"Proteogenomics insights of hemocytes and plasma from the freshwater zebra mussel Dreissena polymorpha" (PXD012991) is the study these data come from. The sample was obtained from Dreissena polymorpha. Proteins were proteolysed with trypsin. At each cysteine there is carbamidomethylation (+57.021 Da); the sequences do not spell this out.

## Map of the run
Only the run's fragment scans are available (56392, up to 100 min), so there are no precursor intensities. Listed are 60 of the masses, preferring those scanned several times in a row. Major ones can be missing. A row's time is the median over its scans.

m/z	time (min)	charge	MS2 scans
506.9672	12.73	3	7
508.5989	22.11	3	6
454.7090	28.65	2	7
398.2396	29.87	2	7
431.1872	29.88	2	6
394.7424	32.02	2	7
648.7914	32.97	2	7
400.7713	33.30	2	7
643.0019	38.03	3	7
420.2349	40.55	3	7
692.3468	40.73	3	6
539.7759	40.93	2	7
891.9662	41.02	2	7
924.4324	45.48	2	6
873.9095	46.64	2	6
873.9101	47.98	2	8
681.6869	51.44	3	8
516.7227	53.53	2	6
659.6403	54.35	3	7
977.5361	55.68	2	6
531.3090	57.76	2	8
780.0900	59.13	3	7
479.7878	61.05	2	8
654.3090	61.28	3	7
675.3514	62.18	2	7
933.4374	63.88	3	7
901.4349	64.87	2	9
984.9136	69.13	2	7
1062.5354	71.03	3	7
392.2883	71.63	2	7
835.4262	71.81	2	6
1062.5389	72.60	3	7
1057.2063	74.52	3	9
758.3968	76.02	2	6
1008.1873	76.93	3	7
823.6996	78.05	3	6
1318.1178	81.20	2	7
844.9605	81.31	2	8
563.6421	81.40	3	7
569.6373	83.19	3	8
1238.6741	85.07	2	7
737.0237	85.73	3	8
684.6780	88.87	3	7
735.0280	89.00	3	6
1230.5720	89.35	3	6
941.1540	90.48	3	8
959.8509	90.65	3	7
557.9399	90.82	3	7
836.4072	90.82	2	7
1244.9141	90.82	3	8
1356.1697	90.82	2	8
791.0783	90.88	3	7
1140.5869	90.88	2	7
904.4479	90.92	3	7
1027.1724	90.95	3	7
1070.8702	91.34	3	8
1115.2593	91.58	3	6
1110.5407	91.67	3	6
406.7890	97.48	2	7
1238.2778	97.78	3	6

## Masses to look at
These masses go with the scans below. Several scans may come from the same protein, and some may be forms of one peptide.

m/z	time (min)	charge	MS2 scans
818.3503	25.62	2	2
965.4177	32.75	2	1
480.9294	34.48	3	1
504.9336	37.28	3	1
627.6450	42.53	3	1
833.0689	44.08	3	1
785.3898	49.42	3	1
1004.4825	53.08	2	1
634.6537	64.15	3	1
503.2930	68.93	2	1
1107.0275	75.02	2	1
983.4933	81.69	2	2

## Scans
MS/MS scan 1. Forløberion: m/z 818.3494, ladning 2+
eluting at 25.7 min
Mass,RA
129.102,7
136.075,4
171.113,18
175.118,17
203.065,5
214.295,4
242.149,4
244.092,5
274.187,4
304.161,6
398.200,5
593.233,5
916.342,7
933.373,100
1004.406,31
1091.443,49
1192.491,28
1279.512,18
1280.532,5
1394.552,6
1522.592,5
Peaks accounted for: 175.118: y1 | 304.161: y2 | 593.233: y4 | 933.373: y7 | 1004.406: y8 | 1091.443: y9 | 1192.491: y10 | 1279.512: y11 | 1394.552: y12 | 1522.592: y14 | 171.113: b2 | 242.149: b3 | 916.342: y7-NH3 | 203.065: DS internal | 244.092: NE internal
Peptide matches:
  IGADSTSAPNECEER [99%]
Protein: Sushi domain-containing protein (DPMN_097607, A0A9D4R5W0)

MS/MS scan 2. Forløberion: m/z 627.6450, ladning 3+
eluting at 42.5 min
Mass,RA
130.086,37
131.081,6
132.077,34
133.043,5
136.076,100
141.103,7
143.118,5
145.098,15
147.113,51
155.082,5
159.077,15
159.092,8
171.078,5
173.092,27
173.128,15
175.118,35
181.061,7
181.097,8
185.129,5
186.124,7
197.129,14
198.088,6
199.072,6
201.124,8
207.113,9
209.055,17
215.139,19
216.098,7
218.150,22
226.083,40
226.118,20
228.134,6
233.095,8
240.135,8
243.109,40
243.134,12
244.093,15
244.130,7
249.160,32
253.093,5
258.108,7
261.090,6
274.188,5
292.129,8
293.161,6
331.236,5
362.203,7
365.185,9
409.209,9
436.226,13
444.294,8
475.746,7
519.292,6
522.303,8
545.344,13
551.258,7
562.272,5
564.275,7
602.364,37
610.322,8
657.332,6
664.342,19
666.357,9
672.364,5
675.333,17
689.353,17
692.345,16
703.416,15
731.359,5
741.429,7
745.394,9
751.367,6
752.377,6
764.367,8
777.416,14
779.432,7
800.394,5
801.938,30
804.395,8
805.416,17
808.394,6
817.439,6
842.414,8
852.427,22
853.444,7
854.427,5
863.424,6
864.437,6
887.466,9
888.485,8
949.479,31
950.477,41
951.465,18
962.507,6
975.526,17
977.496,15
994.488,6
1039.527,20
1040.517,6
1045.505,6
Peaks accounted for: 147.113: y1 | 218.150: y2 | 365.185: y3 | 436.226: y4 | 564.275: y5 | 692.345: y6 | 805.416: y7 | 1039.527: y9 | 243.109: b2 | 842.414: b7 | 130.086: y1-NH3 | 201.124: y2-NH3 | 741.429: y7-CH4SO | 975.526: y9-CH4SO | 226.083: b2-NH3
Peptide matches:
  NQINEDKSFLQQAM[Oxidation]AK [99%]
Protein: Uncharacterized protein (DPMN_123141, A0A9D4JV35)
Probable co-eluting peptide: LENGHIIAESNTGTGLVR (3+), giving 175.118: y1 | 243.134: b2 | 274.188: y2 | 444.294: y4 | 545.344: y5 | 551.258: b5 | 602.364: y6 | 664.342: b6

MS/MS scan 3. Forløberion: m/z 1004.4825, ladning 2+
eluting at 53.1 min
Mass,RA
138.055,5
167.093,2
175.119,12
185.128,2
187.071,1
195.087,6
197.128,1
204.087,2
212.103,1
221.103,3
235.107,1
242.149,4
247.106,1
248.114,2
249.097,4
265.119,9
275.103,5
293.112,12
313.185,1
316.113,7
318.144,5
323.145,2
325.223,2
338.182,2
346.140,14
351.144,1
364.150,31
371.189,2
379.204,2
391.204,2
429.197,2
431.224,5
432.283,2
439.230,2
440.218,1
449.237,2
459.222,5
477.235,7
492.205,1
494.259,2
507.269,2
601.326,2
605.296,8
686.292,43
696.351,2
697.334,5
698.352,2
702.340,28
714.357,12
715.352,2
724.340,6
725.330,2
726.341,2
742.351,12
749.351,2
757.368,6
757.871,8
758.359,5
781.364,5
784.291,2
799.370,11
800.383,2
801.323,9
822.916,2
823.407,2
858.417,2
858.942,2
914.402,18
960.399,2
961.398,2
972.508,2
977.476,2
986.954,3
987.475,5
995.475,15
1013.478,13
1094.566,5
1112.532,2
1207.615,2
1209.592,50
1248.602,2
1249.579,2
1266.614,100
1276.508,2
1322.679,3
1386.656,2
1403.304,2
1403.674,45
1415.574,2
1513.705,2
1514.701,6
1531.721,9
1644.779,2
Peaks accounted for: 175.119: y1 | 338.182: y2 | 439.230: y3 | 686.292: y5 | 801.323: y6 | 914.402: y7 | 1013.478: y8 | 1112.532: y9 | 1209.592: y10 | 1266.614: y11 | 1403.674: y12 | 702.340: y12++ | 1531.721: y13 | 822.916: y14++ | 858.417: y15++ | 293.112: b2 | 364.150: b3 | 477.235: b4 | 605.296: b5 | 742.351: b6 | 799.370: b7 | 1094.566: b10 | 1322.679: b12 | 784.291: y6-NH3 | 1248.602: y11-H2O | 1249.579: y11-NH3 | 1386.656: y12-NH3 | 1513.705: y13-H2O | 1514.701: y13-NH3 | 757.368: y13-H2O++ | 275.103: b2-H2O | 346.140: b3-H2O | 459.222: b4-H2O | 724.340: b6-H2O | 725.330: b6-NH3 | 781.364: b7-H2O | 977.476: b9-H2O | 265.119: a2 | 449.237: a4 | 714.357: a6 | 167.093: HG-CO internal | 185.128: AL internal | 195.087: HG internal | 197.128: PV internal | 235.107: YA internal | 242.149: LQ internal | 313.185: ALQ internal | 323.145: QHG internal | 757.871: y13-H2O++ iso1
Peptide matches:
  EYALQHGPVVIDCSTYR [99%]
Protein: pyruvate dehydrogenase (acetyl-transferring) (DPMN_043277, A0A9D4HXP1)

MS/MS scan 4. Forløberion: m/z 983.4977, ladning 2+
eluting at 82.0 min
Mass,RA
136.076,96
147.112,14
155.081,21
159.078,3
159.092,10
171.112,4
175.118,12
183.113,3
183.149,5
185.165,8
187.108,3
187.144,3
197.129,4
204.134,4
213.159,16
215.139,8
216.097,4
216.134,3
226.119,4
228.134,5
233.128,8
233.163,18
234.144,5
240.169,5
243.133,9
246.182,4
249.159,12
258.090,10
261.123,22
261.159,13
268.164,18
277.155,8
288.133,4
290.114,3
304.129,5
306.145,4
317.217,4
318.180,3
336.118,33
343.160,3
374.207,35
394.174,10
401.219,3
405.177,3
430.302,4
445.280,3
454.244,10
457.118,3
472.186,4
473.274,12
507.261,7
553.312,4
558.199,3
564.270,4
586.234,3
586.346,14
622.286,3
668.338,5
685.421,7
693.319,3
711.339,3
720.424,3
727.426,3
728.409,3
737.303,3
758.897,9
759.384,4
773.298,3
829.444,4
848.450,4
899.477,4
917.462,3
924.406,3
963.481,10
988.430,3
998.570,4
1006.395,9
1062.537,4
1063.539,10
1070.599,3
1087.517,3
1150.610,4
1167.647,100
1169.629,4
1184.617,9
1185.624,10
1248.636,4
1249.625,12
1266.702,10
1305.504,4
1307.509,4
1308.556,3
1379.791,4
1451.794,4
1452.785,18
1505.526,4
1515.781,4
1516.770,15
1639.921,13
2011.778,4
Peaks accounted for: 147.112: y1 | 246.182: y2 | 317.217: y3 | 430.302: y4 | 848.450: y8 | 963.481: y9 | 1062.537: y10 | 1248.636: y11 | 1515.781: y14 | 336.118: b3 | 899.477: y9-CH4SO | 1451.794: y14-CH4SO | 268.164: IPG internal | 374.207: YIP internal | 454.244: PGIW internal | 553.312: PGIWV internal | 668.338: PGIWVD internal | 136.076: imm Y | 159.092: imm W | 1063.539: y10 iso1
Peptide matches:
  GDYIPGIWVDGM[Oxidation]DVLAVK isolated at M+2 [90%]
Protein: pyruvate dehydrogenase (acetyl-transferring) (DPMN_043277, A0A9D4HXP1)

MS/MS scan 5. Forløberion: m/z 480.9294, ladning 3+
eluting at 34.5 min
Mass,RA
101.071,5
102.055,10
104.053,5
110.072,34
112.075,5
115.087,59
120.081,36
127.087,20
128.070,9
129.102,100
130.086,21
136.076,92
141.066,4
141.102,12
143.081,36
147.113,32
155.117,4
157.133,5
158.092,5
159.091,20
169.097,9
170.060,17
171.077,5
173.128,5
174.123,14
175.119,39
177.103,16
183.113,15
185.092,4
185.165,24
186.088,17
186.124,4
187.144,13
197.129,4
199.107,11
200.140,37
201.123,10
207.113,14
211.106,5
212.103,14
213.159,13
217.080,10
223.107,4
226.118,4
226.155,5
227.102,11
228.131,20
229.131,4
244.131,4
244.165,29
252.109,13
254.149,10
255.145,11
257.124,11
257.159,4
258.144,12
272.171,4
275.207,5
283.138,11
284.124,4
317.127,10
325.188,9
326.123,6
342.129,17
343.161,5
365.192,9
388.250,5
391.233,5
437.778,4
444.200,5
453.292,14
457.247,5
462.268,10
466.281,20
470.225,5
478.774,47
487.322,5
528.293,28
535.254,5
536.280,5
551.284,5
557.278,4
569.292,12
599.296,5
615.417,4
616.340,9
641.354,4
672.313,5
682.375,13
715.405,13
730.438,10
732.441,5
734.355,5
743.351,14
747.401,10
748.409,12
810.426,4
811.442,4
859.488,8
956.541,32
Peaks accounted for: 147.113: y1 | 388.250: y3 | 487.322: y4 | 244.165: y4++ | 615.417: y5 | 730.438: y6 | 859.488: y7 | 956.541: y8 | 478.774: y8++ | 457.247: y12+++ | 143.081: b2 | 257.124: b3 | 129.102: y1-H2O | 130.086: y1-NH3 | 257.159: y2-H2O | 258.144: y2-NH3 | 115.087: a2 | 229.131: a3 | 342.129: DPE internal | 343.161: NLD internal | 470.225: PEDK internal | 569.292: PEDKV internal | 682.375: PEDKVI internal | 101.071: imm Q | 102.055: imm E
Peptide matches:
  AANLDPEDKVIQK [99%]
Protein: peptidylprolyl isomerase (DPMN_100765, A0A9D4LHI0)

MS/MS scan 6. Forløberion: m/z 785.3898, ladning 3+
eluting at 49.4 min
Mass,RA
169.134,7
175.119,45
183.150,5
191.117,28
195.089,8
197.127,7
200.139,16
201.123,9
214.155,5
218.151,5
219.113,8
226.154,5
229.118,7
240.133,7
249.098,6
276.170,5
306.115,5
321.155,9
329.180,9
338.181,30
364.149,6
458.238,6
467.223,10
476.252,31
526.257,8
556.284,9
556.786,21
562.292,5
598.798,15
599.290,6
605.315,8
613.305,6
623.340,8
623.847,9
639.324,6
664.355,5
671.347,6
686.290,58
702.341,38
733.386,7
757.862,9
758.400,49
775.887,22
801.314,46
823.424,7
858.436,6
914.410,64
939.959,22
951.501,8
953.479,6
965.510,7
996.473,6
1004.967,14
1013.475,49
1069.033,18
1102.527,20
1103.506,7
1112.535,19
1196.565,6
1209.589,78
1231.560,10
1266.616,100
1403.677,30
Compared with scan 3, this peptide measures about 346.20 Da heavier. Recurring here: that scan's y7, y8, y9, y10, y11, y12, y12++ and y15++. Shifted by that mass: that scan's b2 to 639.324 (b5 here), b4 to 823.424 (b7 here), b5 to 951.501 (b8 here).
Peaks accounted for: 175.119: y1 | 338.181: y2 | 526.257: y4 | 686.290: y5 | 801.314: y6 | 914.410: y7 | 1013.475: y8 | 1112.535: y9 | 1209.589: y10 | 1266.616: y11 | 1403.677: y12 | 702.341: y12++ | 858.436: y15++ | 939.959: y16++ | 219.113: b2 | 476.252: b4 | 639.324: b5 | 823.424: b7 | 951.501: b8 | 671.347: b12++ | 321.155: y2-NH3 | 757.862: y13-NH3++ | 458.238: b4-H2O | 613.305: b11-NH3++ | 191.117: a2 | 169.134: PV-CO internal | 195.089: HG internal | 197.127: PV internal | 200.139: AK internal | 201.123: ID-CO internal | 229.118: ID internal | 329.180: AKE internal | 364.149: EYA internal
Peptide matches:
  FAKEYALQHGPVVIDCSTYR [99%]
Protein: pyruvate dehydrogenase (acetyl-transferring) (DPMN_043277, A0A9D4HXP1)

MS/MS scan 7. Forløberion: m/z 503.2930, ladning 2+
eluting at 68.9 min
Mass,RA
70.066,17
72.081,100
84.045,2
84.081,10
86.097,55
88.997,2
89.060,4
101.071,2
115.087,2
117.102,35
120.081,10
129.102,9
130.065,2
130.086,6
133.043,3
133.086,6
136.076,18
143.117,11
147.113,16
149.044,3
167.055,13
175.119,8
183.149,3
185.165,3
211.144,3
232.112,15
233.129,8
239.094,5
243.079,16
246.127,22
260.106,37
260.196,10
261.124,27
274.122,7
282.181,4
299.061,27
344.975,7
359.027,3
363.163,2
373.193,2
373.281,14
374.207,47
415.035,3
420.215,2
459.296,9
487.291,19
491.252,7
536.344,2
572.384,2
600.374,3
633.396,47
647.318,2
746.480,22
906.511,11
Peaks accounted for: 147.113: y1 | 260.196: y2 | 373.281: y3 | 536.344: y4 | 633.396: y5 | 746.480: y6 | 906.511: y7 | 260.106: b2 | 373.193: b3 | 129.102: y1-H2O | 130.086: y1-NH3 | 232.112: a2 | 183.149: LP-CO internal | 211.144: LP internal | 233.129: PY-CO internal | 246.127: CL-CO internal | 261.124: PY internal | 274.122: CL internal | 374.207: LPY internal | 487.291: LPYL internal | 70.066: imm P | 72.081: imm V | 84.081: imm K-NH3 | 86.097: imm L/I | 133.043: imm C(cam) | 136.076: imm Y
Peptide matches:
  VCLPYLLK [99%]
Protein: Hydroxysteroid dehydrogenase-like protein 2 (DPMN_081157, A0A9D3Y5V6)

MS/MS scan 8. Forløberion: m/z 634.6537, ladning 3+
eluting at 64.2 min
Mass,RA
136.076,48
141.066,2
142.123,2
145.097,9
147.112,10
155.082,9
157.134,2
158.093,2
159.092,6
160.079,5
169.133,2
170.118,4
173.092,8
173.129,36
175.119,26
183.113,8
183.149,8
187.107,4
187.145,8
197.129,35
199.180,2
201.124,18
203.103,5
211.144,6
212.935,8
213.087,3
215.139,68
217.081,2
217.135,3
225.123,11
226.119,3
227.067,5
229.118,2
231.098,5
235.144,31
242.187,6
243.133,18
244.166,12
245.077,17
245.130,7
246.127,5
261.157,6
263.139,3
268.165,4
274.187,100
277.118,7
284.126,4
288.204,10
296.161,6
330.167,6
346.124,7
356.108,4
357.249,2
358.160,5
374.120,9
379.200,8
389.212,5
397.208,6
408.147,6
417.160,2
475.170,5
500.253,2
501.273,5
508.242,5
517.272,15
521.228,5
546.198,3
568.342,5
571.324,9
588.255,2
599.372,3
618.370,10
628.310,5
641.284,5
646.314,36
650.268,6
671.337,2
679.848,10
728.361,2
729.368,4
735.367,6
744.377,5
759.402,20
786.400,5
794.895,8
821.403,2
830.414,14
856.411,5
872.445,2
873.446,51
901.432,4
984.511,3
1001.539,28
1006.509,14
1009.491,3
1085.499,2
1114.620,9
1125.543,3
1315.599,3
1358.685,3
Peaks accounted for: 175.119: y1 | 274.187: y2 | 389.212: y3 | 517.272: y4 | 646.314: y5 | 759.402: y6 | 873.446: y7 | 1001.539: y8 | 501.273: y8++ | 1114.620: y9 | 1358.685: y11 | 679.848: y11++ | 744.377: y12++ | 794.895: y13++ | 830.414: y14++ | 243.133: b2 | 158.093: y1-NH3 | 500.253: y4-NH3 | 628.310: y5-H2O | 856.411: y7-NH3 | 984.511: y8-NH3 | 671.337: y11-NH3++ | 735.367: y12-H2O++ | 821.403: y14-H2O++ | 225.123: b2-H2O | 296.161: b3-H2O | 397.208: b4-H2O | 641.284: b6-H2O | 1125.543: b10-H2O | 215.139: a2 | 145.097: AT-CO internal | 155.082: AT-H2O internal | 173.092: AT internal | 203.103: TE-CO internal | 213.087: TE-H2O internal | 217.081: ED-CO internal | 227.067: ED-H2O internal | 231.098: TE internal | 242.187: LK internal | 245.077: ED internal | 346.124: TED internal | 356.108: EDE-H2O internal | 358.160: DEL internal | 374.120: EDE internal | 417.160: ATED internal | 475.170: TEDE internal
Peptide matches:
  ELATEDELKNIEQDVR [99%]
Protein: pyruvate dehydrogenase (acetyl-transferring) (DPMN_043277, A0A9D4HXP1)

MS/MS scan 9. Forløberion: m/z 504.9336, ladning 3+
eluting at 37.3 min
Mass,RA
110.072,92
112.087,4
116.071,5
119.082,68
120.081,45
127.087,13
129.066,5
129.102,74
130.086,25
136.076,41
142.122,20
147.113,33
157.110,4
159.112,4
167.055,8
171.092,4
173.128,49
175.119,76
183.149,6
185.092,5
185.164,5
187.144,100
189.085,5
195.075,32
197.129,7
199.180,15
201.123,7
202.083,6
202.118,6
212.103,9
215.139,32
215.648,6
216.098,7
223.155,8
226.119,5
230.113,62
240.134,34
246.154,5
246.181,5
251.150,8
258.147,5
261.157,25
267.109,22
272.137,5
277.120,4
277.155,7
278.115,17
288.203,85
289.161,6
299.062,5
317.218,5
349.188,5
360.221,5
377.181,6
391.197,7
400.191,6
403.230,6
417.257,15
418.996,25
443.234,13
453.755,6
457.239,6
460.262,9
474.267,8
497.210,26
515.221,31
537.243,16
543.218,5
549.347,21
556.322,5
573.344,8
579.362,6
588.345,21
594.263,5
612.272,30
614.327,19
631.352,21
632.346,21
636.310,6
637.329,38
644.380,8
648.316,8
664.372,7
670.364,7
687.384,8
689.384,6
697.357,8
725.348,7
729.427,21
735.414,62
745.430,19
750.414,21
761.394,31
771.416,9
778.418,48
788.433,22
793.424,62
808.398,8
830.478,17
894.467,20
Peaks accounted for: 175.119: y1 | 289.161: y2 | 460.262: y3 | 573.344: y4 | 687.384: y5 | 788.433: y6 | 400.191: b3 | 515.221: b4 | 612.272: b5 | 725.348: b6 | 272.137: y2-NH3 | 443.234: y3-NH3 | 556.322: y4-NH3 | 670.364: y5-NH3 | 771.416: y6-NH3 | 497.210: b4-H2O | 594.263: b5-H2O | 808.398: b7-H2O | 216.098: a2 | 697.357: a6 | 112.087: imm R-NH3
Peptide matches:
  ENRDPITNLK[Carbamyl]NR [40%]
Protein: pyruvate dehydrogenase (acetyl-transferring) (DPMN_043277, A0A9D4HXP1), if the peptide is right

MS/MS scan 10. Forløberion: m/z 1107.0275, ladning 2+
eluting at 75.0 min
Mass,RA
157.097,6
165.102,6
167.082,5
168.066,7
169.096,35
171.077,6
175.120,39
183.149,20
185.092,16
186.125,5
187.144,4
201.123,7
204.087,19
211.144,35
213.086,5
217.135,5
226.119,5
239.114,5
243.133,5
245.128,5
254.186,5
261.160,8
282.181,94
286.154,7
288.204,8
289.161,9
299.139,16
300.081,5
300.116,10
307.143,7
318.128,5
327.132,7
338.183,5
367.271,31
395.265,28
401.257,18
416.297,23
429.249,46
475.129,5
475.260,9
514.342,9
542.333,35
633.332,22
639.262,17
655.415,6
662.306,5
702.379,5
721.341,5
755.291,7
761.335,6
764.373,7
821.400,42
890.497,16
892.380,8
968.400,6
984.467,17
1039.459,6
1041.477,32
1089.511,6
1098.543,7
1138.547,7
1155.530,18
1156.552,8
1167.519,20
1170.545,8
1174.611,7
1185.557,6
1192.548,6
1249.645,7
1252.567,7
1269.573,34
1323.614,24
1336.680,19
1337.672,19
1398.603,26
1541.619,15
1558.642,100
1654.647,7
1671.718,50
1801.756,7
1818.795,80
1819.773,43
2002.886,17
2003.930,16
Peaks accounted for: 175.120: y1 | 289.161: y2 | 475.260: y4 | 633.332: y6 | 764.373: y7 | 821.400: y8 | 984.467: y9 | 1041.477: y10 | 1155.530: y11 | 1269.573: y12 | 1398.603: y13 | 1558.642: y14 | 1671.718: y15 | 1818.795: y16 | 2002.886: y18 | 211.144: b2 | 282.181: b3 | 395.265: b4 | 542.333: b5 | 655.415: b6 | 1541.619: y14-NH3 | 1801.756: y16-NH3 | 183.149: a2 | 254.186: a3 | 367.271: a4 | 514.342: a5 | 169.096: PA internal | 261.160: IF internal | 429.249: PAIF internal
Peptide matches:
  LPAIFICENNGYGMGTSVNR [99%]
Protein: pyruvate dehydrogenase (acetyl-transferring) (DPMN_043277, A0A9D4HXP1)

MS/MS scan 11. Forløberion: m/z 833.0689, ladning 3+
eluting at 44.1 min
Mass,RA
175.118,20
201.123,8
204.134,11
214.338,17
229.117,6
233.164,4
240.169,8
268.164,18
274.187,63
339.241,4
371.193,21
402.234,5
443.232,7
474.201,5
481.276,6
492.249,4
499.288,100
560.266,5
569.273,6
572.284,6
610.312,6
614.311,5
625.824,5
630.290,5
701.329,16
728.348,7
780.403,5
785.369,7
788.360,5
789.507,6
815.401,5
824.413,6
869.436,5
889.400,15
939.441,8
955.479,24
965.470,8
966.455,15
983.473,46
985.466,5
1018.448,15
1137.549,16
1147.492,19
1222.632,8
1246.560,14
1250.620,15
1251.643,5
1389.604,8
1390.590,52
Peaks accounted for: 204.134: y2 | 402.234: y4 | 499.288: y5 | 788.360: y7 | 889.400: y8 | 1018.448: y9 | 1147.492: y10 | 1246.560: y11 | 614.311: b5 | 728.348: b6 | 785.369: b7 | 983.473: b9 | 1137.549: b11 | 569.273: b11++ | 1250.620: b12 | 625.824: b12++ | 481.276: y5-H2O | 610.312: y6-H2O | 965.470: b9-H2O | 966.455: b9-NH3 | 560.266: b11-H2O++ | 955.479: a9 | 1222.632: a12 | 201.123: VE-CO internal | 229.117: VE internal | 268.164: PGI internal
Peptide matches:
  CSRPINGPTPGIVEETCEPPTGK isolated at M+1 [99%]
Protein: Uncharacterized protein (DPMN_123141, A0A9D4JV35)

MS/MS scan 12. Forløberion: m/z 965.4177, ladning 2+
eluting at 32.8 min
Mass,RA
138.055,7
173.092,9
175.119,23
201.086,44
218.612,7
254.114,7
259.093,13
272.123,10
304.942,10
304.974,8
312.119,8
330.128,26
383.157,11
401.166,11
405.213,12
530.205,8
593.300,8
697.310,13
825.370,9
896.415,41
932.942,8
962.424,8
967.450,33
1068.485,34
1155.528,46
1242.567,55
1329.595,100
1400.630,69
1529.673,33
Peaks accounted for: 175.119: y1 | 405.213: y3 | 697.310: y5 | 825.370: y6 | 896.415: y7 | 967.450: y8 | 1068.485: y9 | 1155.528: y10 | 1242.567: y11 | 1329.595: y12 | 1400.630: y13 | 1529.673: y14 | 201.086: b2 | 272.123: b3 | 401.166: b4 | 530.205: b5 | 254.114: b3-H2O | 383.157: b4-H2O | 173.092: a2 | 259.093: EE internal | 312.119: AEE-H2O internal | 330.128: AEE internal
Peptide matches:
  EAAEEASSSTAAQYETER [99%]
Protein: Rab GTPase-binding effector protein 1 (DPMN_015510, A0A9D4N9A3)

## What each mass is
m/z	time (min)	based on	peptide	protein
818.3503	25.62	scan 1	IGADSTSAPNECEER	Sushi domain-containing protein (A0A9D4R5W0)
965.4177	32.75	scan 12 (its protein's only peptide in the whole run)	EAAEEASSSTAAQYETER	Rab GTPase-binding effector protein 1 (A0A9D4N9A3) (rests on one peptide)
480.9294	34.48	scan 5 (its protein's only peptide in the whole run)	AANLDPEDKVIQK	peptidylprolyl isomerase (A0A9D4LHI0) (rests on one peptide)
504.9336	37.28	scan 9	ENRDPITNLK[Carbamyl]NR (only a guess)	pyruvate dehydrogenase (acetyl-transferring) (A0A9D4HXP1), if the peptide is right
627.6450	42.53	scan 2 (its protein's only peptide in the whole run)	NQINEDKSFLQQAM[Oxidation]AK	Uncharacterized protein (A0A9D4JV35) (rests on one peptide)
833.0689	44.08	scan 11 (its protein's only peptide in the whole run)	CSRPINGPTPGIVEETCEPPTGK isolated at M+1	Uncharacterized protein (A0A9D4JV35) (rests on one peptide)
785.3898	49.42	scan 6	FAKEYALQHGPVVIDCSTYR	pyruvate dehydrogenase (acetyl-transferring) (A0A9D4HXP1)
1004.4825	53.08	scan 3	EYALQHGPVVIDCSTYR	pyruvate dehydrogenase (acetyl-transferring) (A0A9D4HXP1)
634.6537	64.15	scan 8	ELATEDELKNIEQDVR	pyruvate dehydrogenase (acetyl-transferring) (A0A9D4HXP1)
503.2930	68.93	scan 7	VCLPYLLK	Hydroxysteroid dehydrogenase-like protein 2 (A0A9D3Y5V6)
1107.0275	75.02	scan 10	LPAIFICENNGYGMGTSVNR	pyruvate dehydrogenase (acetyl-transferring) (A0A9D4HXP1)
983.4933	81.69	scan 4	GDYIPGIWVDGM[Oxidation]DVLAVK isolated at M+2	pyruvate dehydrogenase (acetyl-transferring) (A0A9D4HXP1)

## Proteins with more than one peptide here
- Scans 2 and 11: 2 peptides of Uncharacterized protein (DPMN_123141, A0A9D4JV35). These scans cover residues 56-78 and 124-139 of its 189 residues.
- Scans 3, 4, 6, 8 and 10: 5 peptides of pyruvate dehydrogenase (acetyl-transferring) (DPMN_043277, A0A9D4HXP1). These scans cover residues 113-132, 143-160, 165-184 and 224-239 of its 287 residues. Scan 9 may belong here too.